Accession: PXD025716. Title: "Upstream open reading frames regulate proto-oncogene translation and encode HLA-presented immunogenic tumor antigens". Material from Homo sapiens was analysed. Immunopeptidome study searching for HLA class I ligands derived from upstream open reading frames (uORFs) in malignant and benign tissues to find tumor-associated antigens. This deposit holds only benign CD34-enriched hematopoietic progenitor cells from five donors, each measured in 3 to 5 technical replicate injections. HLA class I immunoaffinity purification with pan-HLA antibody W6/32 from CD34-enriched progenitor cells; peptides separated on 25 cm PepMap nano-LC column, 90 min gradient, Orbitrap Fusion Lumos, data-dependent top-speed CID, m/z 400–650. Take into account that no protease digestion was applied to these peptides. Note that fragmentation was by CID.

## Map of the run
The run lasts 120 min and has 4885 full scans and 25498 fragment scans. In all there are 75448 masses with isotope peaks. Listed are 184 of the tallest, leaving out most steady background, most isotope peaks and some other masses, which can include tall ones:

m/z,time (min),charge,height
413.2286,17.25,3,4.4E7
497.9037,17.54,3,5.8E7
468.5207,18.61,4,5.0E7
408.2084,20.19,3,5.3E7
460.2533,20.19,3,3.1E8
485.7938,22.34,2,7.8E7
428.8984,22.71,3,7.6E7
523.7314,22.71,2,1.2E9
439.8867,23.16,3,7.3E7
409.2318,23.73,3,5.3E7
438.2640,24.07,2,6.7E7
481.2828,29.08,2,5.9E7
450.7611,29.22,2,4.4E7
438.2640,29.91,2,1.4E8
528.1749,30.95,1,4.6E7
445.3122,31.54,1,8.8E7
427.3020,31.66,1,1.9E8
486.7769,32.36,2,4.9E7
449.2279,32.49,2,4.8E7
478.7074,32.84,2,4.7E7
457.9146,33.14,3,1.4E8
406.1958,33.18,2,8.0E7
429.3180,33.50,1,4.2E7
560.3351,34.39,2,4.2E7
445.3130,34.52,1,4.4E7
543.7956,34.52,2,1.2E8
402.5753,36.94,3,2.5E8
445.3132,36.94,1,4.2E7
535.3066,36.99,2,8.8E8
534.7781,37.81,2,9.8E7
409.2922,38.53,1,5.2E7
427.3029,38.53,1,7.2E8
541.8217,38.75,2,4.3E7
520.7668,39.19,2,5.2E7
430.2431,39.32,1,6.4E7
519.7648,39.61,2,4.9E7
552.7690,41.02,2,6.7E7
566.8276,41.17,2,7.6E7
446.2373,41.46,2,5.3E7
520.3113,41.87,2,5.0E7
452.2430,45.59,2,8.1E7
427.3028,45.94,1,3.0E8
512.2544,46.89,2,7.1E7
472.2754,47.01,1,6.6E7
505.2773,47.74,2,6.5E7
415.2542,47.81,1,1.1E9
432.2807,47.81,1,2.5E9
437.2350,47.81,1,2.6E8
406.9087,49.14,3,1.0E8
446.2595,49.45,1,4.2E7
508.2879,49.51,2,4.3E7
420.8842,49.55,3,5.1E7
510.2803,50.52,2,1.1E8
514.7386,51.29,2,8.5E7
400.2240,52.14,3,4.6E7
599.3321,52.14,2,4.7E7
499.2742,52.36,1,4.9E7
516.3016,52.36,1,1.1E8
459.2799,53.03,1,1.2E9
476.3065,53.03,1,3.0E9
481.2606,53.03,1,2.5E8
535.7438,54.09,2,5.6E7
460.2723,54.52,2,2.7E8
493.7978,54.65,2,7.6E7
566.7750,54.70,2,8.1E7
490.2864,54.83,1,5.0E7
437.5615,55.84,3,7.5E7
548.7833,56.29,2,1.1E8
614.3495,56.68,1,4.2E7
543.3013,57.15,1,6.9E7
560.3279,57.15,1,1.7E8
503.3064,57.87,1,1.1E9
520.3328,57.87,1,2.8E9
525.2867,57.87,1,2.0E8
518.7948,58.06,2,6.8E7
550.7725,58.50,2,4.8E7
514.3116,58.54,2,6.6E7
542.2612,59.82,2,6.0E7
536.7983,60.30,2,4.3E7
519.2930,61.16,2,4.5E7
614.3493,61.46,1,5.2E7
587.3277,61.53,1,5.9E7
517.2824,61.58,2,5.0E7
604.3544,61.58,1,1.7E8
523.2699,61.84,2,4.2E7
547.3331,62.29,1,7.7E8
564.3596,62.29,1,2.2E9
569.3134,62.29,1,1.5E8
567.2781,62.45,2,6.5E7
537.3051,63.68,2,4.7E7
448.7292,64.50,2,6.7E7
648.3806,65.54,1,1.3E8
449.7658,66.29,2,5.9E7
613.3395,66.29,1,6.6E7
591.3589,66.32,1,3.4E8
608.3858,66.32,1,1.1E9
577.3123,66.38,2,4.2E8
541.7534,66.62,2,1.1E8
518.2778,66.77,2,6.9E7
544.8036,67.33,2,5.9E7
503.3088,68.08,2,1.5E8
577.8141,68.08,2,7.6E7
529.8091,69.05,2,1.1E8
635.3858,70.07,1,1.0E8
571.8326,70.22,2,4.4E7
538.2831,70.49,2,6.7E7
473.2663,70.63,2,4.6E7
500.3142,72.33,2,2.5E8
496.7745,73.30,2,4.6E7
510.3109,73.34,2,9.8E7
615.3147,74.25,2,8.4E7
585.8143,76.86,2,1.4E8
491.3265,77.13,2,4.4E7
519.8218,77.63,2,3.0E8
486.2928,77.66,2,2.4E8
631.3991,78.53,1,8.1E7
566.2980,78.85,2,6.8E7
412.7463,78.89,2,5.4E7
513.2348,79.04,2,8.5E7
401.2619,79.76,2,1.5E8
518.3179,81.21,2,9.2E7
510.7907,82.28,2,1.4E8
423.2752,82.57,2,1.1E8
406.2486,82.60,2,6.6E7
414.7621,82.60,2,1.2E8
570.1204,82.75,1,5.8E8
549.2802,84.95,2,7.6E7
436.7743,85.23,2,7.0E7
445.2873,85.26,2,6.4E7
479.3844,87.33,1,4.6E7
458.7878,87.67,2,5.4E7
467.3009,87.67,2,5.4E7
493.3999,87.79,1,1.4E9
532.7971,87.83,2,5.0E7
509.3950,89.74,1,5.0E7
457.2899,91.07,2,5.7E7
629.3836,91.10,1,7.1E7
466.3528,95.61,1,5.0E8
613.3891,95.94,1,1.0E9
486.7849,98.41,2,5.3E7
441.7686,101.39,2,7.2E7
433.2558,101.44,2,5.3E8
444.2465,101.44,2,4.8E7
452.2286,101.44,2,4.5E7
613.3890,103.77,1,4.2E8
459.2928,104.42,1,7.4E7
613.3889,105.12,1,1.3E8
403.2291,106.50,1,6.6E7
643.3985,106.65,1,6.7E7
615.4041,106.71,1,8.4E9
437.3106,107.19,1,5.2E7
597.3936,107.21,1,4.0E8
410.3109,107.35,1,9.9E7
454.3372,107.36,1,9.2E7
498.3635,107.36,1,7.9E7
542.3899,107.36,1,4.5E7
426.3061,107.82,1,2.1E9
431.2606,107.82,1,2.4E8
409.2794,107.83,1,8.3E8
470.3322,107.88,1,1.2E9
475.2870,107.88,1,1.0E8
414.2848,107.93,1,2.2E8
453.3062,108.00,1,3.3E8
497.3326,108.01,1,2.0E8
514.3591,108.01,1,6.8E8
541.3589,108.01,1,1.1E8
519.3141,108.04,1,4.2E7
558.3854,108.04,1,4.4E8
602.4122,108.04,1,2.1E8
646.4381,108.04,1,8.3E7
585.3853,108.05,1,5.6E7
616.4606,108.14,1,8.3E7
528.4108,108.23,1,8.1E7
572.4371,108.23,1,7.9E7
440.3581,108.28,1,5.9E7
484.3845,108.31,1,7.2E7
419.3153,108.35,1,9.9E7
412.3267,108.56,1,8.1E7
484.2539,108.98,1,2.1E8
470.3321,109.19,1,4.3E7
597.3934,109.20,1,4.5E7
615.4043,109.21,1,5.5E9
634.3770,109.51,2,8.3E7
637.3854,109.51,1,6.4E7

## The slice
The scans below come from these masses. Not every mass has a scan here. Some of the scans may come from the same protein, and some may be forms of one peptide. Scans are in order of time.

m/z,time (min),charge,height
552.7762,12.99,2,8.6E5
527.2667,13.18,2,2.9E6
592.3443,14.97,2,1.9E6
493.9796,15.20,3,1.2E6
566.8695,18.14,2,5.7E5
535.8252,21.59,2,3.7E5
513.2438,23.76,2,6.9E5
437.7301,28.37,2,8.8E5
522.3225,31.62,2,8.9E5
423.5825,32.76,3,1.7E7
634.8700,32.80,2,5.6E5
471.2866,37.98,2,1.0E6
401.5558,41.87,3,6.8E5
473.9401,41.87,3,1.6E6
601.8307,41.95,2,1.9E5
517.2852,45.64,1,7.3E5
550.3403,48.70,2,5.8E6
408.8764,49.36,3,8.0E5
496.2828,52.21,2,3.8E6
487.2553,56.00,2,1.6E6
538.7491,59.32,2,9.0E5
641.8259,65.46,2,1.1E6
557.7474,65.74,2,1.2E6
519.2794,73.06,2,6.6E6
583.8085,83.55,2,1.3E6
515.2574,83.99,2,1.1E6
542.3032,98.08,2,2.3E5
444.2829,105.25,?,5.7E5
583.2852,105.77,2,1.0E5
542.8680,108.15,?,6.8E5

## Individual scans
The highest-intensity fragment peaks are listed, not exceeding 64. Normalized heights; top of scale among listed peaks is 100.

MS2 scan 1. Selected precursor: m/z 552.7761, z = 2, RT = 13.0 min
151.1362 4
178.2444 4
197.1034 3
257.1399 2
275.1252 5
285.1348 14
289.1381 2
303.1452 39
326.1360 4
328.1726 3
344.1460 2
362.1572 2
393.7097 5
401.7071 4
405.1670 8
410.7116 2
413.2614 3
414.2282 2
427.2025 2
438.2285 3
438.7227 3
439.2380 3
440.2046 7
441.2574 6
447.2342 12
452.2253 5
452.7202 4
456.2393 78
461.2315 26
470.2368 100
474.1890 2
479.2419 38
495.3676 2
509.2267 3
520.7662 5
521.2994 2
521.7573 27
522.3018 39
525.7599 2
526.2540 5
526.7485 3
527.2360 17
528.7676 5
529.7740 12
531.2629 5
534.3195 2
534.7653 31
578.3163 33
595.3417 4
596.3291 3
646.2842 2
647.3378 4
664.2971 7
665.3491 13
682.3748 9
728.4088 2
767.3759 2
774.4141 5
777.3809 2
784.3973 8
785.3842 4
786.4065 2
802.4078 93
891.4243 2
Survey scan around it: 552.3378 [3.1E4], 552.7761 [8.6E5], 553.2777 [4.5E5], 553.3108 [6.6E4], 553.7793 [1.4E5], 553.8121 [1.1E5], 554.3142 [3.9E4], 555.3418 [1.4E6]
Proposed peptides:
1. GRNLHSHHF (0.99)
Peak identities:
303.1452	y2+
440.2046	y3+
527.2360	y4+
664.2971	y5+
777.3809	y6+
891.4243	y7+
328.1726	b3+
441.2574	b4+
578.3163	b5+
665.3491	b6+
802.4078	b7+
401.7071	b7++
470.2368	b8++
285.1348	y2-H2O+
509.2267	y4-H2O+
646.2842	y5-H2O+
197.1034	b2-NH3+
647.3378	b6-H2O+
784.3973	b7-H2O+
785.3842	b7-NH3+
461.2315	b8-H2O++
413.2614	a4+
774.4141	a7+
275.1252	int(HH)
344.1460	int(HSH-H2O)
362.1572	int(HSH)
452.2253	int(NLHS)

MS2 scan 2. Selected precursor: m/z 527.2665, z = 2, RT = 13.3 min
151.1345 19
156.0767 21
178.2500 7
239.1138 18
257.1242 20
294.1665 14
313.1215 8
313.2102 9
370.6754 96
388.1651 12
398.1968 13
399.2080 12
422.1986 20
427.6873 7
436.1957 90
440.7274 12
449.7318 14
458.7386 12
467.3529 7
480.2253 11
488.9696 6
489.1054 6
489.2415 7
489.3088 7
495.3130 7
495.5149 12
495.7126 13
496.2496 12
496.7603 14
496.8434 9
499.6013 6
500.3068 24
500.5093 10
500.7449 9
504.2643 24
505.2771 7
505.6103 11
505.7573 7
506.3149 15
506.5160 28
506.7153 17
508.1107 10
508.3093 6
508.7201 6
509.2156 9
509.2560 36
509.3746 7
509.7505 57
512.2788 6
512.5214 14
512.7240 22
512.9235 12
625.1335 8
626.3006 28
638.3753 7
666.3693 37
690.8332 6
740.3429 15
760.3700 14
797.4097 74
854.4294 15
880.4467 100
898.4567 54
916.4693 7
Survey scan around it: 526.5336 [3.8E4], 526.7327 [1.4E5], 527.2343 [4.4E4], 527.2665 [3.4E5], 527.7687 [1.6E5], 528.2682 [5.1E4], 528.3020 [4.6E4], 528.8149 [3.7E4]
Proposed peptides:
1. HRGTTIMTH (0.99)
Peak identities:
156.0767	y1+
257.1242	y2+
388.1651	y3+
760.3700	y7+
916.4693	y8+
458.7386	y8++
294.1665	b2+
666.3693	b6+
797.4097	b7+
399.2080	b7++
898.4567	b8+
449.7318	b8++
239.1138	y2-H2O+
880.4467	b8-H2O+
440.7274	b8-H2O++
638.3753	a6+

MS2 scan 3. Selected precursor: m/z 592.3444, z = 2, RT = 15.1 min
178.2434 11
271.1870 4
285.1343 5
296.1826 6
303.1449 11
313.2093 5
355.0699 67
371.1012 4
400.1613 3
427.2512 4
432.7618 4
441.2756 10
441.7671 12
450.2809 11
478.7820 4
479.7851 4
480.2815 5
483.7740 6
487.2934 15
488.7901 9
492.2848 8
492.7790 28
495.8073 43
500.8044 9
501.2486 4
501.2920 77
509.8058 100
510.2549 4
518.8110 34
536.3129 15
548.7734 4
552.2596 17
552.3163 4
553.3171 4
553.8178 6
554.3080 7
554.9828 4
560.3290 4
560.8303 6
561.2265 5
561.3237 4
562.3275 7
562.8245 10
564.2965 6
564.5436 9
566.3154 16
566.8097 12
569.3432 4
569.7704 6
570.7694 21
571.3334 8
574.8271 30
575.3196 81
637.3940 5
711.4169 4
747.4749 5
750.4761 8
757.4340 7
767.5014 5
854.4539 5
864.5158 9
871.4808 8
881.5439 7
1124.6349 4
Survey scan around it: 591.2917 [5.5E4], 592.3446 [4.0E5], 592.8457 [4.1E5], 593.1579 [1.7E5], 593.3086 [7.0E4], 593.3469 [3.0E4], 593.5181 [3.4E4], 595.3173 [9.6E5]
Proposed peptides:
1. RRNKVLNHF (0.99)
Peak identities:
303.1449	y2+
757.4340	y6+
871.4808	y7+
313.2093	b2+
427.2512	b3+
767.5014	b6+
881.5439	b7+
441.2756	b7++
509.8058	b8++
285.1343	y2-H2O+
400.1613	y3-NH3+
854.4539	y7-NH3+
296.1826	b2-NH3+
637.3940	b5-NH3+
750.4761	b6-NH3+
864.5158	b7-NH3+
432.7618	b7-NH3++
500.8044	b8-H2O++
501.2920	b8-NH3++

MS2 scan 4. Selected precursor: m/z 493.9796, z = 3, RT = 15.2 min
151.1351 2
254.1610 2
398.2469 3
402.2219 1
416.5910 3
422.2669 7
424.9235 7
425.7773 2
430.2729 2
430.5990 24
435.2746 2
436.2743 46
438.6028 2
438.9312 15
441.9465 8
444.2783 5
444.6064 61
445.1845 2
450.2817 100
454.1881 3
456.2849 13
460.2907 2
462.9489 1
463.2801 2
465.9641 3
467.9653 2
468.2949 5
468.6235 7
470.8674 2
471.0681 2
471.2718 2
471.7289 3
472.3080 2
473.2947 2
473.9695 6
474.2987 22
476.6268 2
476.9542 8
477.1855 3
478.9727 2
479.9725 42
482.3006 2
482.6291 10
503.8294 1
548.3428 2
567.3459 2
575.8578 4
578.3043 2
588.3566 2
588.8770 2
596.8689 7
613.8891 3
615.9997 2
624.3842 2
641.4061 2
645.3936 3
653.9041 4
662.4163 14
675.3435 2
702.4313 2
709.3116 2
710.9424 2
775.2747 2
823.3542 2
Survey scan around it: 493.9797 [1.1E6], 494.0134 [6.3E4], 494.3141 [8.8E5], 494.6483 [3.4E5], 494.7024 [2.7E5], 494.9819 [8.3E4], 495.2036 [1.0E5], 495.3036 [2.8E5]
Proposed peptides:
1. RPRGVKRRWRL (0.90)
Peak identities:
613.8891	y9++
662.4163	y10++
441.9465	y10+++
254.1610	b2+
425.7773	b7++
503.8294	b8++
596.8689	b9++
653.9041	y10-NH3++
548.3428	b5-H2O+
588.3566	b9-NH3++

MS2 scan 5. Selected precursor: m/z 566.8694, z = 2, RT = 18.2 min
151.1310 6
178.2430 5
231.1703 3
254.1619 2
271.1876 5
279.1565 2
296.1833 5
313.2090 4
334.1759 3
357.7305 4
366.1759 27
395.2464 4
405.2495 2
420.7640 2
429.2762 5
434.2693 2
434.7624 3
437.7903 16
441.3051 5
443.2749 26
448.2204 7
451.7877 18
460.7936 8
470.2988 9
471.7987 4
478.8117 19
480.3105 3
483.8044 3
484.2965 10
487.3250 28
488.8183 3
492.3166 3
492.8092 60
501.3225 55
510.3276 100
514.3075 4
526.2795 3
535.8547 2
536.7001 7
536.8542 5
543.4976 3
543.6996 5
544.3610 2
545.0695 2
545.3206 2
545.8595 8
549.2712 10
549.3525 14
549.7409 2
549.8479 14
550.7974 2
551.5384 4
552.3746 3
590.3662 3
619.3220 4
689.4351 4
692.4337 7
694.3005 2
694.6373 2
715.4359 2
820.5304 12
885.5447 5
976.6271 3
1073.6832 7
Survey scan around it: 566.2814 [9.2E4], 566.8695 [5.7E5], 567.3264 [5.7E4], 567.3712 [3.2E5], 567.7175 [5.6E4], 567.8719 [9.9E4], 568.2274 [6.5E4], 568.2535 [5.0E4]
Proposed peptides:
1. RRKKYGIVL (0.99)
Peak identities:
231.1703	y2+
692.4337	y6+
820.5304	y7+
976.6271	y8+
488.8183	y8++
313.2090	b2+
441.3051	b3+
395.2464	b6++
451.7877	b7++
501.3225	b8++
480.3105	y8-NH3++
296.1833	b2-NH3+
552.3746	b4-NH3+
715.4359	b5-NH3+
357.7305	b5-H2O++
885.5447	b7-NH3+
443.2749	b7-NH3++
492.3166	b8-H2O++
492.8092	b8-NH3++
334.1759	int(YGI)

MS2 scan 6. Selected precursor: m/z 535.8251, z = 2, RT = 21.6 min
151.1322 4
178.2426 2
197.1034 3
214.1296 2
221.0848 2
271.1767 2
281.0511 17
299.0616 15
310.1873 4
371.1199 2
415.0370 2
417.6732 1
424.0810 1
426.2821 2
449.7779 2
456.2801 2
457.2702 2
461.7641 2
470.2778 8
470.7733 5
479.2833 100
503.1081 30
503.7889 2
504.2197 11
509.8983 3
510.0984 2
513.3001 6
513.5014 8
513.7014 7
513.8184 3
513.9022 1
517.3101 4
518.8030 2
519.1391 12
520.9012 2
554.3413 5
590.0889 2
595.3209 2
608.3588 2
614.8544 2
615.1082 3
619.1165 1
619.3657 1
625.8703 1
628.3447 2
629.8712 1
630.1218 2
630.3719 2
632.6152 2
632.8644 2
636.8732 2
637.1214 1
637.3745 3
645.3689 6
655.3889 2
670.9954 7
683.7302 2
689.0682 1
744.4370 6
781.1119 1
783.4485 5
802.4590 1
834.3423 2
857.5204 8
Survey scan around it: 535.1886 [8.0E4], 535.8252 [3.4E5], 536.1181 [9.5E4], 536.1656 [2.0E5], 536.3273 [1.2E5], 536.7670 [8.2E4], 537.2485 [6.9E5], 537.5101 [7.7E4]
Proposed peptides:
1. GRLVQTQRL (0.99)
Peak identities:
517.3101	y4+
645.3689	y5+
744.4370	y6+
857.5204	y7+
214.1296	b2+
426.2821	b4+
554.3413	b5+
655.3889	b6+
783.4485	b7+
470.2778	b8++
271.1767	y2-NH3+
628.3447	y5-NH3+
197.1034	b2-NH3+
310.1873	b3-NH3+
637.3745	b6-H2O+
461.7641	b8-NH3++

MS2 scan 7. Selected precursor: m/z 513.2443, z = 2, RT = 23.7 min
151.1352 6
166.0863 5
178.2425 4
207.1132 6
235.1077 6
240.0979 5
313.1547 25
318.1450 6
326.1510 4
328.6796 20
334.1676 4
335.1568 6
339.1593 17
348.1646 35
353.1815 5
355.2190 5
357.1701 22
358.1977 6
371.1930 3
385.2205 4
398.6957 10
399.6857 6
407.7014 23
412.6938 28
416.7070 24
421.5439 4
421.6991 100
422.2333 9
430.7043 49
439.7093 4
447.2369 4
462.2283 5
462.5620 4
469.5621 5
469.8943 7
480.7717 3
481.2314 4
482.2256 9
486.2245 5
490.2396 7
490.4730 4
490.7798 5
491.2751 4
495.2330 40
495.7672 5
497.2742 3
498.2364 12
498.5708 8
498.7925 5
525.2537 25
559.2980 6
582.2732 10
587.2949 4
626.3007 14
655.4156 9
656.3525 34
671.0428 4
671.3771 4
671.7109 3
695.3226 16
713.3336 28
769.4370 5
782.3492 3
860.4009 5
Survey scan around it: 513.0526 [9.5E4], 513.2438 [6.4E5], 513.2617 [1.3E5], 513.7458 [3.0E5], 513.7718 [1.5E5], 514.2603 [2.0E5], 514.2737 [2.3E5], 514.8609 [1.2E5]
Proposed peptides:
1. SRSGHTSFF (0.99)
Peak identities:
166.0863	y1+
313.1547	y2+
348.1646	y6++
782.3492	y7+
525.2537	b5+
626.3007	b6+
713.3336	b7+
357.1701	b7++
860.4009	b8+
430.7043	b8++
339.1593	y6-H2O++
421.6991	b8-H2O++
207.1132	int(SF-CO)
235.1077	int(SF)

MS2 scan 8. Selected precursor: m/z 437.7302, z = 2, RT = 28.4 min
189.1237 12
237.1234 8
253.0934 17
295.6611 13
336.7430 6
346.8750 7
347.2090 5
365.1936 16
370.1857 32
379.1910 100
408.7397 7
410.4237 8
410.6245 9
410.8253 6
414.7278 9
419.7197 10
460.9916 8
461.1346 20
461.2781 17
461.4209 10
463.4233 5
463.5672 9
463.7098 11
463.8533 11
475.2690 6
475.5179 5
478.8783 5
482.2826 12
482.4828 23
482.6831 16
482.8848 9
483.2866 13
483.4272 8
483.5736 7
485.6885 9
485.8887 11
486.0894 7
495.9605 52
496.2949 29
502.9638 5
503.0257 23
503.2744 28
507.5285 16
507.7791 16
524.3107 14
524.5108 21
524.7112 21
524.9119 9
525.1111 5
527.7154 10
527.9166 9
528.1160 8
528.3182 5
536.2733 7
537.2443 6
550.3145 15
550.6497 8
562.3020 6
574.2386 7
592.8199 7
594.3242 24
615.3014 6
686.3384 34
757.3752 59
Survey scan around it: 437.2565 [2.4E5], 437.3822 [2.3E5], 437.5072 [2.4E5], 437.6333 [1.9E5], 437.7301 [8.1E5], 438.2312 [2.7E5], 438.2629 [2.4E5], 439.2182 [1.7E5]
Proposed peptides:
1. GRWGSAAAV (0.85)
2. something else (0.15)
Peak identities:
189.1237	y2+
615.3014	b6+
686.3384	b7+
757.3752	b8+
379.1910	b8++
370.1857	b8-H2O++

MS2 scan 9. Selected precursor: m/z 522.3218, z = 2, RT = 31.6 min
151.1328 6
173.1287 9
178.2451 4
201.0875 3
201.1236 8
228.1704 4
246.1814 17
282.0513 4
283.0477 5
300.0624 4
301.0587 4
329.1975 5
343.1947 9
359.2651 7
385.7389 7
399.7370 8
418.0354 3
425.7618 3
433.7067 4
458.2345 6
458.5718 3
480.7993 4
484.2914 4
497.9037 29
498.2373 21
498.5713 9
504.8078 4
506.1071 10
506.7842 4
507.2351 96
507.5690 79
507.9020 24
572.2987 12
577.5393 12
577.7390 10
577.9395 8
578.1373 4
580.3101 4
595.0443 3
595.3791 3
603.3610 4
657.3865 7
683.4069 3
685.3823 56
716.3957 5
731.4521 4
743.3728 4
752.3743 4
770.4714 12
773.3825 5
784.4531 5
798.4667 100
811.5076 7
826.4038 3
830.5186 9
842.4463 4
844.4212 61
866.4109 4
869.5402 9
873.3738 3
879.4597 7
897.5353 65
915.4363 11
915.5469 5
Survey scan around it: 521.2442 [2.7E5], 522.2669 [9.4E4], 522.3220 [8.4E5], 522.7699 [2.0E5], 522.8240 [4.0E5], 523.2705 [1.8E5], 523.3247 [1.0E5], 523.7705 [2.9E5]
Proposed peptides:
1. GRVMQIIVK (0.99)
Peak identities:
246.1814	y2+
359.2651	y3+
731.4521	y6+
830.5186	y7+
572.2987	b5+
685.3823	b6+
343.1947	b6++
798.4667	b7+
399.7370	b7++
897.5353	b8+
228.1704	y2-H2O+
657.3865	a6+
770.4714	a7+
869.5402	a8+

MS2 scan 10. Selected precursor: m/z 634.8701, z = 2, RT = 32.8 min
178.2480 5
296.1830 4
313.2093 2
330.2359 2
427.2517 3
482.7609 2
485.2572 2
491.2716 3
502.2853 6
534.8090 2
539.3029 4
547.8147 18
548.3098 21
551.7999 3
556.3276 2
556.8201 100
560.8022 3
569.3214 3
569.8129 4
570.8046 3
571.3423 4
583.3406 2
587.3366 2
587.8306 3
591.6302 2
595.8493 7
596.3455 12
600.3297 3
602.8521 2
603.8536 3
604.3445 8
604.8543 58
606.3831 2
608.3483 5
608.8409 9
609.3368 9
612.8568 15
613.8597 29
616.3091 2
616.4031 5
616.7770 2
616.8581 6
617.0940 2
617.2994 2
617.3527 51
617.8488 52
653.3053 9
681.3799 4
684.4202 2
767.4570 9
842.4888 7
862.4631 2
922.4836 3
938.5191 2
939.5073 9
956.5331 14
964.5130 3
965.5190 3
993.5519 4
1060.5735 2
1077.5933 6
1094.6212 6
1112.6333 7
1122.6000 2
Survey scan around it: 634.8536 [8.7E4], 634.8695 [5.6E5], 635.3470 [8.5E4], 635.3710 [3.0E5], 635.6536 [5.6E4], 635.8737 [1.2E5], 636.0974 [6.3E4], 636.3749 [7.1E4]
Proposed peptides:
1. RRNGTLPWLR (0.99)
Peak identities:
684.4202	y5+
842.4888	y7+
956.5331	y8+
1112.6333	y9+
556.8201	y9++
313.2093	b2+
427.2517	b3+
491.2716	b8++
1094.6212	b9+
547.8147	b9++
767.4570	y6-H2O+
938.5191	y8-H2O+
939.5073	y8-NH3+
548.3098	y9-NH3++
296.1830	b2-NH3+
681.3799	b6-NH3+
964.5130	b8-NH3+
482.7609	b8-NH3++
1077.5933	b9-NH3+
539.3029	b9-NH3++
965.5190	b8-NH3+ isotope

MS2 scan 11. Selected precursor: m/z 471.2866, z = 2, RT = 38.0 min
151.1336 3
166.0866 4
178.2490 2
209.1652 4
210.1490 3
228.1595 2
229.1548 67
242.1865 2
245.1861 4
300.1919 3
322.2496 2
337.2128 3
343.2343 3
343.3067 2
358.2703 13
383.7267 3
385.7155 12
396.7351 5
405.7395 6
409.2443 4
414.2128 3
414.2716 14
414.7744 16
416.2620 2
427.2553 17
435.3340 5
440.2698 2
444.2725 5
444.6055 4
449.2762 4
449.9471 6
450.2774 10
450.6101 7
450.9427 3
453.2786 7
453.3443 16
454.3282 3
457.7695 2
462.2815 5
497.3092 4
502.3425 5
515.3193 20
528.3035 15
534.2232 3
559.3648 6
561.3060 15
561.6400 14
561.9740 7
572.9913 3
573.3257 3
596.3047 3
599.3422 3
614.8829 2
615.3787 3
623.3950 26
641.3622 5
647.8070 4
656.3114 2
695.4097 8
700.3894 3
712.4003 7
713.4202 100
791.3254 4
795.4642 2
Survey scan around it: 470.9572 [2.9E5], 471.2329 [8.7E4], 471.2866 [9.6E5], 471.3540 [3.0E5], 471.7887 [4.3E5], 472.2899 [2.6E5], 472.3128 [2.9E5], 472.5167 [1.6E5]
Proposed peptides:
1. KLTATPTPL (0.99)
Peak identities:
229.1548	y2+
427.2553	y4+
528.3035	y5+
599.3422	y6+
700.3894	y7+
242.1865	b2+
343.2343	b3+
414.2716	b4+
515.3193	b5+
713.4202	b7+
405.7395	b8++
409.2443	y4-H2O+
795.4642	y8-H2O+
497.3092	b5-H2O+
695.4097	b7-H2O+
396.7351	b8-H2O++
462.2815	precursor-H2O++

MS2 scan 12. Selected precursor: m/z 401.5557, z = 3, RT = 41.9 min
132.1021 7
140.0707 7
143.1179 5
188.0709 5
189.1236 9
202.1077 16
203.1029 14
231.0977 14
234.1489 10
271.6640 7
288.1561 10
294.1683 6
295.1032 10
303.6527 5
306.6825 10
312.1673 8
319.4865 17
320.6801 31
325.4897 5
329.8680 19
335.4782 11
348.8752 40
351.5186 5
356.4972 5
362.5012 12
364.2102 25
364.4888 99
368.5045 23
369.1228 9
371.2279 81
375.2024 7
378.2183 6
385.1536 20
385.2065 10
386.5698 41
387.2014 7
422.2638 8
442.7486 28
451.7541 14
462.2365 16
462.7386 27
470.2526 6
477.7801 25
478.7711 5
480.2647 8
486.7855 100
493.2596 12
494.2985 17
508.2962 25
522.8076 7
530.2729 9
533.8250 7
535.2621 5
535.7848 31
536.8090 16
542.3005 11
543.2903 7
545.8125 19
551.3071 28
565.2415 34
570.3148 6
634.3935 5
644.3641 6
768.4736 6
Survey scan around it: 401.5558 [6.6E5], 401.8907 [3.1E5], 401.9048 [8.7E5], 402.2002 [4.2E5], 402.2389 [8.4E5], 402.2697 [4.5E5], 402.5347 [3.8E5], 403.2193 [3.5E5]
Proposed peptides:
1. TEELQRIKW (0.90)
Peak identities:
422.2638	y6++
486.7855	y7++
551.3071	y8++
231.0977	b2+
477.7801	y7-H2O++
542.3005	y8-H2O++
203.1029	a2+

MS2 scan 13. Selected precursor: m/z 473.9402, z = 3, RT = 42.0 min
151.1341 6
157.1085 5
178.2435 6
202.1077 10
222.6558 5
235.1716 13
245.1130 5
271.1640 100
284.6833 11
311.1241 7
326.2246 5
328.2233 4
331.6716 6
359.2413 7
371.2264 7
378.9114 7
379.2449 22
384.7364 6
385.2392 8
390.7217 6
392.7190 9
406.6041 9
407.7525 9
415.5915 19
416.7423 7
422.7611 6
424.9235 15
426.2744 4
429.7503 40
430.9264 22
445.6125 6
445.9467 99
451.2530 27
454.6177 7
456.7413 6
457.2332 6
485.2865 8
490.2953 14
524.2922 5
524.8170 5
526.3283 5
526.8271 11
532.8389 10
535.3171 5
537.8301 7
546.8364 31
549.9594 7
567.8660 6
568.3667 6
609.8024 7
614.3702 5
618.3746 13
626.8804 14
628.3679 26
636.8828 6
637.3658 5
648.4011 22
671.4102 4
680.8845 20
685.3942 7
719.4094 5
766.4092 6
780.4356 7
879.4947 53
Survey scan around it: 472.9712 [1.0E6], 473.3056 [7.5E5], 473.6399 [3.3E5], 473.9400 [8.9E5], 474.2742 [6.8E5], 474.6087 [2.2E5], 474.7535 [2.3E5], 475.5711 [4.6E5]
Proposed peptides:
1. RRLDIVRSLYE (0.99)
Peak identities:
311.1241	y2+
766.4092	y6+
879.4947	y7+
157.1085	b2++
271.1640	b4++
636.8828	b10++
524.2922	b4-NH3+
490.2953	b8-NH3++
546.8364	b9-NH3++
628.3679	b10-NH3++

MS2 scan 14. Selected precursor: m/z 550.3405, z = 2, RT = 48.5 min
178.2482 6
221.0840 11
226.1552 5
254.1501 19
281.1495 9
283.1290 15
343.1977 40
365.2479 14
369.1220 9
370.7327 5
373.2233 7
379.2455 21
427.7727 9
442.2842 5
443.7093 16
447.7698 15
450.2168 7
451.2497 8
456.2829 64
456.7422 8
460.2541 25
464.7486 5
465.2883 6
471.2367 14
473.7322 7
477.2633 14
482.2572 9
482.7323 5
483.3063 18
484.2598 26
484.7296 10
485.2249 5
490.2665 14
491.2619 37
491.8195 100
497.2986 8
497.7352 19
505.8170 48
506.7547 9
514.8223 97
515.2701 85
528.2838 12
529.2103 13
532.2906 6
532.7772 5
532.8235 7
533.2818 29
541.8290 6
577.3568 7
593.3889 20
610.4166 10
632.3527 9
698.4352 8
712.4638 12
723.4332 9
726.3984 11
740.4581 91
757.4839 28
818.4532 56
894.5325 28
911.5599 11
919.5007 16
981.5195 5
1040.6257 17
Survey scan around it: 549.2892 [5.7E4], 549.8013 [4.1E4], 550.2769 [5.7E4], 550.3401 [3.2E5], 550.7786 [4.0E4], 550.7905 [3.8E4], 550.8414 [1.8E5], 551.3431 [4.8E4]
Proposed peptides:
1. RRLALFPGVA (0.99)
Peak identities:
343.1977	y4+
490.2665	y5+
610.4166	b5+
757.4839	b6+
379.2455	b6++
427.7727	b7++
911.5599	b8+
456.2829	b8++
505.8170	b9++
593.3889	b5-NH3+
740.4581	b6-NH3+
370.7327	b6-NH3++
894.5325	b8-NH3+
447.7698	b8-NH3++
497.2986	b9-NH3++
541.8290	precursor-NH3++
254.1501	int(PGV)

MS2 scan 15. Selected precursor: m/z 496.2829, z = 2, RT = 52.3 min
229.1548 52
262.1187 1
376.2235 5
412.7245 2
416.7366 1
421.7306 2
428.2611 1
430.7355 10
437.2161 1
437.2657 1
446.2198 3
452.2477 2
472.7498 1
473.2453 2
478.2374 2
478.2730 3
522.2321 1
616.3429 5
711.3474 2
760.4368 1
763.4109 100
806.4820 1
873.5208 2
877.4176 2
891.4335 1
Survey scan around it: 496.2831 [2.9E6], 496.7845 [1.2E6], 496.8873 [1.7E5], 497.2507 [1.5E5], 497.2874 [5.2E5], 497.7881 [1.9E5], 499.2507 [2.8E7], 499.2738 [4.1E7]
Proposed peptides: unassigned

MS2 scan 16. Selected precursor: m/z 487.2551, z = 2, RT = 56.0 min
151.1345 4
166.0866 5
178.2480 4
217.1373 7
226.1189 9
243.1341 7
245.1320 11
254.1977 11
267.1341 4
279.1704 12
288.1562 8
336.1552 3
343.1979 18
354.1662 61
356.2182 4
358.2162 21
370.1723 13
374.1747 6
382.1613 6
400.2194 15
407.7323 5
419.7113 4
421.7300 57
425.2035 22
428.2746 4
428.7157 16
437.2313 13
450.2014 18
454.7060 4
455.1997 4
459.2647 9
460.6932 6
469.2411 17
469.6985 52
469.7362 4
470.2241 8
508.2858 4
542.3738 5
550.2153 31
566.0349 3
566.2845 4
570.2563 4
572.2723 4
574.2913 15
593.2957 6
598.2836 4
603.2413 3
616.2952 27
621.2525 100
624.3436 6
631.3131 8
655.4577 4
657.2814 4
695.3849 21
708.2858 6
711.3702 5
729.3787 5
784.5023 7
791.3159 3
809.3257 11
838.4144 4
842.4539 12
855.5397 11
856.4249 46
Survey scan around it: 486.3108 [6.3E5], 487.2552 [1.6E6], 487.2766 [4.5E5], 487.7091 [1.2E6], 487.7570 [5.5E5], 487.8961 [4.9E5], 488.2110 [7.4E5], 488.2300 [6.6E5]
Proposed peptides:
1. MLIESGPQV (0.99)
Peak identities:
343.1979	y3+
400.2194	y4+
616.2952	y6+
729.3787	y7+
245.1320	b2+
358.2162	b3+
574.2913	b5+
631.3131	b6+
856.4249	b8+
470.2241	y5-NH3+
598.2836	y6-H2O+
711.3702	y7-H2O+
838.4144	b8-H2O+
217.1373	a2+
356.2182	int(LIE)
370.1723	int(SGPQ)
Likely interfering peptide: AESDFASTF [z=2] - y1+ 166.0866, y2+ 267.1341, y3+ 354.1662, y4+ 425.2035, b5+ 550.2153, y5+ 572.2723, b6+ 621.2525, b7+ 708.2858

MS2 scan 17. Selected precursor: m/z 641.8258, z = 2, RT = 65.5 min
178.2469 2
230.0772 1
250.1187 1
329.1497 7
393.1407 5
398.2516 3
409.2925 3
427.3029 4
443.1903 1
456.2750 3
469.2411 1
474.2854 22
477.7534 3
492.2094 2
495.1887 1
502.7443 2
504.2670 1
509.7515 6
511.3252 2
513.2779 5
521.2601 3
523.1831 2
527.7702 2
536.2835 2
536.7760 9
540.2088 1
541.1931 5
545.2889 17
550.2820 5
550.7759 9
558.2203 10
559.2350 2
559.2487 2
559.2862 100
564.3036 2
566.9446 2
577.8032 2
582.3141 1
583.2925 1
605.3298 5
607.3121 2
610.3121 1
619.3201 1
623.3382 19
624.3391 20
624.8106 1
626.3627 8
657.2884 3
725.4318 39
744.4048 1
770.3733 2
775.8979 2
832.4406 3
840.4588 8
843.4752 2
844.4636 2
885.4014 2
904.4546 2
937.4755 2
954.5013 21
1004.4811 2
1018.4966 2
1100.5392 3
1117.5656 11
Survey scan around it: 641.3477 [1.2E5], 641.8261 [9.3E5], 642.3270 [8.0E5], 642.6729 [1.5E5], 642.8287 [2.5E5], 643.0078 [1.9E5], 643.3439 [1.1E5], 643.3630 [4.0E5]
Proposed peptides:
1. RQIDLVDNYF (0.99)
Peak identities:
329.1497	y2+
443.1903	y3+
558.2203	y4+
657.2884	y5+
770.3733	y6+
885.4014	y7+
398.2516	b3+
513.2779	b4+
626.3627	b5+
725.4318	b6+
840.4588	b7+
954.5013	b8+
477.7534	b8++
1117.5656	b9+
559.2862	b9++
540.2088	y4-H2O+
541.1931	y4-NH3+
937.4755	b8-NH3+
469.2411	b8-NH3++
1100.5392	b9-NH3+
550.2820	b9-H2O++
550.7759	b9-NH3++
230.0772	int(DN)
393.1407	int(DNY)
492.2094	int(VDNY)

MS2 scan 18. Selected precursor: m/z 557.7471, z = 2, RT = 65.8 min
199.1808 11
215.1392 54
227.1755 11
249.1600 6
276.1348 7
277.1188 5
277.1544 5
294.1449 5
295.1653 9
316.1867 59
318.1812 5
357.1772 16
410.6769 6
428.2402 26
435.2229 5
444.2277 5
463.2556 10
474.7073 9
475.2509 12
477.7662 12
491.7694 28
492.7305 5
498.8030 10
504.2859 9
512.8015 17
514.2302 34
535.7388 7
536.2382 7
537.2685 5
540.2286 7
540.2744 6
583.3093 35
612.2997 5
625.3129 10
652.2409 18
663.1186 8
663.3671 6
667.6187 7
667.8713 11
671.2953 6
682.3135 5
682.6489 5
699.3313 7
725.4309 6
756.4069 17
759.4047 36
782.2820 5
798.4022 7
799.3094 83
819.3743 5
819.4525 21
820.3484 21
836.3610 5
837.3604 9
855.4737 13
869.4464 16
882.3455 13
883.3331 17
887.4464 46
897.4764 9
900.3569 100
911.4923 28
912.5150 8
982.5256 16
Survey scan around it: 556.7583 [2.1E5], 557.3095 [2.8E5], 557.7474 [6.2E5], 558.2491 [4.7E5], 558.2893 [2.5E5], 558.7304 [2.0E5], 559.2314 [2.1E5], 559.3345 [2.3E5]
Proposed peptides:
1. YNMDQFTPV (0.90)
Peak identities:
215.1392	y2+
316.1867	y3+
463.2556	y4+
652.2409	b5+
799.3094	b6+
900.3569	b7+
819.3743	y7-H2O+
820.3484	y7-NH3+
782.2820	b6-NH3+
882.3455	b7-H2O+
883.3331	b7-NH3+
Likely interfering peptide: IIMPHNIYL [z=2] - b2+ 227.1755, y2+ 295.1653, y6+ 756.4069, b7+ 819.4525, y7+ 887.4464, b8+ 982.5256

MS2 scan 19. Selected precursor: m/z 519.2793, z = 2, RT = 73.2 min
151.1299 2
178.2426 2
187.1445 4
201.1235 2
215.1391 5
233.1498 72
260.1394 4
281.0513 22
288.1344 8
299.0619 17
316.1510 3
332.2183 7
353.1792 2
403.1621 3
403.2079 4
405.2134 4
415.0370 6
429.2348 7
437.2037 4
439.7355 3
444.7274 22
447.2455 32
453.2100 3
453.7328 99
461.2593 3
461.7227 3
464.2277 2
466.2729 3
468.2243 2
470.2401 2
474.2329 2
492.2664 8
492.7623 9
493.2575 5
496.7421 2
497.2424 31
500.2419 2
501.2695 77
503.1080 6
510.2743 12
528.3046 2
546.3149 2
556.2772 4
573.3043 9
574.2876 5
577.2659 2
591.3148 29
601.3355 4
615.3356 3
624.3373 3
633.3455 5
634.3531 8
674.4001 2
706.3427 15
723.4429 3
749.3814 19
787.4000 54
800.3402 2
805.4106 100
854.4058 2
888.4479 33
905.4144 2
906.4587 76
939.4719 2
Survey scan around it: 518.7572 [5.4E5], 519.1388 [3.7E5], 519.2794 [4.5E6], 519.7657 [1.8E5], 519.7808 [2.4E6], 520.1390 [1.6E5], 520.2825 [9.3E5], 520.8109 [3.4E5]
Proposed peptides:
1. QLYSVDVTL (0.99)
Peak identities:
233.1498	y2+
332.2183	y3+
447.2455	y4+
546.3149	y5+
633.3455	y6+
405.2134	b3+
591.3148	b5+
706.3427	b6+
805.4106	b7+
906.4587	b8+
215.1391	y2-H2O+
429.2348	y4-H2O+
528.3046	y5-H2O+
615.3356	y6-H2O+
474.2329	b4-H2O+
573.3043	b5-H2O+
574.2876	b5-NH3+
787.4000	b7-H2O+
888.4479	b8-H2O+
510.2743	precursor-H2O++
201.1235	int(VT)
316.1510	int(DVT)

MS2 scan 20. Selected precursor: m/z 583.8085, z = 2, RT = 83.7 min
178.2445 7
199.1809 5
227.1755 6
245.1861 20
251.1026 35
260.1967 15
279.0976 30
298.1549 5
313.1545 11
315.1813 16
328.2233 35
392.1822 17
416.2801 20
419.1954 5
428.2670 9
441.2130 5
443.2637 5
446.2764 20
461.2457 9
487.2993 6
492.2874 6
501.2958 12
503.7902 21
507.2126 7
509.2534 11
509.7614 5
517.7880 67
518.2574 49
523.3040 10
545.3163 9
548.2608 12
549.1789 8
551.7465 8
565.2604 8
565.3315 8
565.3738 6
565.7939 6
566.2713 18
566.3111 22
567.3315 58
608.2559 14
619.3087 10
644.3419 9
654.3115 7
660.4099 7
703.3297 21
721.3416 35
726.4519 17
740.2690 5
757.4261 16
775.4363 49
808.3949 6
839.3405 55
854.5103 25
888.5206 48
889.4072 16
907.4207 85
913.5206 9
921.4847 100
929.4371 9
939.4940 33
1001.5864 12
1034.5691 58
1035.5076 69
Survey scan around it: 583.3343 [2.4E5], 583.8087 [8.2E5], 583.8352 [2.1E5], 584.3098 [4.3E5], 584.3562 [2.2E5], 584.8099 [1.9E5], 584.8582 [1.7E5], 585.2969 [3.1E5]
Proposed peptides:
1. DYIDTIWKI (0.99)
Peak identities:
260.1967	y2+
446.2764	y3+
660.4099	y5+
775.4363	y6+
888.5206	y7+
279.0976	b2+
392.1822	b3+
507.2126	b4+
608.2559	b5+
721.3416	b6+
907.4207	b7+
1035.5076	b8+
518.2574	b8++
428.2670	y3-H2O+
757.4261	y6-H2O+
703.3297	b6-H2O+
889.4072	b7-H2O+
509.2534	b8-H2O++
251.1026	a2+
315.1813	int(WK)

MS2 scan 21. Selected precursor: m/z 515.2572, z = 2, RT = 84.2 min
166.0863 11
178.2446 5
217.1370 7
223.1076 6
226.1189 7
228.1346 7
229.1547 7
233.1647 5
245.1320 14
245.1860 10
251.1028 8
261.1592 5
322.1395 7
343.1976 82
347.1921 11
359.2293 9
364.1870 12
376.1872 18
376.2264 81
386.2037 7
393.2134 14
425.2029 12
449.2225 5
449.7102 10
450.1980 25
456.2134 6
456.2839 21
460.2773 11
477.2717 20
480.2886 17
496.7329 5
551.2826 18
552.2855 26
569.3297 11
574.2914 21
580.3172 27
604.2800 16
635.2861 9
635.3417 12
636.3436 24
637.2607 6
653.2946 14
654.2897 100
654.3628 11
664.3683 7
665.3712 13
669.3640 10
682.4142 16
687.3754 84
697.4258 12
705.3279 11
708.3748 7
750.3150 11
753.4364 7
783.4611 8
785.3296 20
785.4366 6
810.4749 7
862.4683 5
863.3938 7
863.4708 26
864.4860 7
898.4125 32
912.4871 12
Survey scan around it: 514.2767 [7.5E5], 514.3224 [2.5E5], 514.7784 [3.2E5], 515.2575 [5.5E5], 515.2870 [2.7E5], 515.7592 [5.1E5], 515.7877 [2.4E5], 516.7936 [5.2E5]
Proposed peptides:
1. SYAQGFMLL (0.99)
Peak identities:
245.1860	y2+
376.2264	y3+
580.3172	y5+
708.3748	y6+
251.1028	b2+
322.1395	b3+
450.1980	b4+
654.2897	b6+
785.3296	b7+
898.4125	b8+
637.2607	b6-NH3+
223.1076	a2+
449.2225	int(GFML)
Likely interfering peptide: SYLIGTNLF [z=2] - y1+ 166.0863, b3+ 364.1870, y3+ 393.2134, b4+ 477.2717, y5+ 551.2826, b6+ 635.3417, y6+ 664.3683, b8+ 862.4683

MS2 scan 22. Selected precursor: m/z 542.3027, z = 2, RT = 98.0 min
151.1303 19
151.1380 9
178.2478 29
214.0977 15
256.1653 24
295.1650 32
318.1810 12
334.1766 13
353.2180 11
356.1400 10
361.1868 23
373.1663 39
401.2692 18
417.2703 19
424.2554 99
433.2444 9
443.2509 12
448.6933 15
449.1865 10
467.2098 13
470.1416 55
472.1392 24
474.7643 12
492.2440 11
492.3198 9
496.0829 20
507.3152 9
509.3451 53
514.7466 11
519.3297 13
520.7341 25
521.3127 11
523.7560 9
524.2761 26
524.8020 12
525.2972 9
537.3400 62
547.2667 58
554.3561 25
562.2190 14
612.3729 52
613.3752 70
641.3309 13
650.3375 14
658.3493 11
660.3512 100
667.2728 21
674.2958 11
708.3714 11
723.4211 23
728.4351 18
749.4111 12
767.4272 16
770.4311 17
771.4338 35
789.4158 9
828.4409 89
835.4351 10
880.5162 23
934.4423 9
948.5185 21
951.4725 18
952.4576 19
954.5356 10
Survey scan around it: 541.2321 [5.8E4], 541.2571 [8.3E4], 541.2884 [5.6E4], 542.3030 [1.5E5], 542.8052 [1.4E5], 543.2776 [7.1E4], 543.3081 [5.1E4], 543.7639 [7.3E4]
Proposed peptides:
1. ALAPALWWGV (0.99)
Peak identities:
361.1868	y3+
547.2667	y4+
660.3512	y5+
828.4409	y7+
256.1653	b3+
353.2180	b4+
424.2554	b5+
537.3400	b6+
723.4211	b7+
519.3297	b6-H2O+
948.5185	b9-H2O+
509.3451	a6+

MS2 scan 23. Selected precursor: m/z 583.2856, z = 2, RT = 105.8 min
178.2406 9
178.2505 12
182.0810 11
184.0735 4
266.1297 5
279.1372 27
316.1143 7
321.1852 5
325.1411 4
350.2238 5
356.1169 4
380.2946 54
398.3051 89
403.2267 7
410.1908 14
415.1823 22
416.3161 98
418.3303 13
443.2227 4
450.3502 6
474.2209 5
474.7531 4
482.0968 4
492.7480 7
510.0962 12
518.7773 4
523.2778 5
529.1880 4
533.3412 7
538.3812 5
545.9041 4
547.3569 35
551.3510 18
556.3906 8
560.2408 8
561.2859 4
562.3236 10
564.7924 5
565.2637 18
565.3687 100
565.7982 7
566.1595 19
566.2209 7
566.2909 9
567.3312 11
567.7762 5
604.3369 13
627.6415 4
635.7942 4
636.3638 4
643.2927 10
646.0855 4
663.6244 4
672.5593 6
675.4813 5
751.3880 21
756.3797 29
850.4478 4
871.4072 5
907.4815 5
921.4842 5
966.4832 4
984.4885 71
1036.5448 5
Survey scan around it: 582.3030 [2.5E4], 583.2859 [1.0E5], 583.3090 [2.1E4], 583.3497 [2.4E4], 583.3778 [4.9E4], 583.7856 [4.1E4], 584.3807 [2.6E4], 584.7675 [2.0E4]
Proposed peptides:
1. (ac)-SEGVDLIDIY (0.99)
Peak identities:
182.0810	y1+
410.1908	y3+
523.2778	y4+
636.3638	y5+
751.3880	y6+
850.4478	y7+
907.4815	y8+
316.1143	b3+
415.1823	b4+
643.2927	b6+
756.3797	b7+
871.4072	b8+
984.4885	b9+
966.4832	b9-H2O+

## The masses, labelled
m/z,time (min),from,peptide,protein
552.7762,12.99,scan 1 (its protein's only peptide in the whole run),GRNLHSHHF,SDF2 (rests on one peptide)
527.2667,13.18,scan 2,HRGTTIMTH,CD177
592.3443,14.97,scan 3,RRNKVLNHF,GTF2F1
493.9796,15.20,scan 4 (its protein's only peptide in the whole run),RPRGVKRRWRL,MRPS14 (rests on one peptide)
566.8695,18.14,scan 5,RRKKYGIVL,GTF2F1
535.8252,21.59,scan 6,GRLVQTQRL,ATP6V1E1 (or a close relative)
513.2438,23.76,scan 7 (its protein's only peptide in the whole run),SRSGHTSFF,NDEL1 (rests on one peptide)
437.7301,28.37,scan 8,GRWGSAAAV,CARNMT1
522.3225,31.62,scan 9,GRVMQIIVK,PRKCQ
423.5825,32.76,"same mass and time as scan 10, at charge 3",RRNGTLPWLR,MAT2A
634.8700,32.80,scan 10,RRNGTLPWLR,MAT2A
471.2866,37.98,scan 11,KLTATPTPL,SF3B1
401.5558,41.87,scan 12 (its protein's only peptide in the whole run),TEELQRIKW,CYTH4 (rests on one peptide)
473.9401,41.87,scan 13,RRLDIVRSLYE,VHL
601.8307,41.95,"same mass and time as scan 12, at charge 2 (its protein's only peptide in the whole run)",TEELQRIKW,CYTH4 (rests on one peptide)
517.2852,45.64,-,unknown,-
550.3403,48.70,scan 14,RRLALFPGVA,PDIA3
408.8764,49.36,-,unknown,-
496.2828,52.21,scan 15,unknown,-
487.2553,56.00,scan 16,MLIESGPQV,CD177
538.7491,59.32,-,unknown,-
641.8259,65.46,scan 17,RQIDLVDNYF,TRIM33
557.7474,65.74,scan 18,YNMDQFTPV,CAPZA1
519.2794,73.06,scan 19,QLYSVDVTL,TRIM27
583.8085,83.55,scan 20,DYIDTIWKI,CARNMT1
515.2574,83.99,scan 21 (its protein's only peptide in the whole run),SYAQGFMLL,PGD (rests on one peptide)
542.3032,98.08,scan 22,ALAPALWWGV,CD177
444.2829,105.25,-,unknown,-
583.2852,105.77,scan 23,(ac)-SEGVDLIDIY,CPSF7
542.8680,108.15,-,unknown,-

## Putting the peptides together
- Scans 2, 16 and 22: 3 peptides of CD177 antigen (CD177, Q8N6Q3). These scans cover residues 60-68, 212-220 and 423-432 of its 437 residues.
- Scans 3 and 5: 2 peptides of General transcription factor IIF subunit 1 (GTF2F1, P35269). These scans cover residues 80-88 and 166-174 of its 517 residues.
- Scans 8 and 20: 2 peptides of Carnosine N-methyltransferase (CARNMT1, Q8N4J0). These scans cover residues 35-43 and 323-331 of its 409 residues.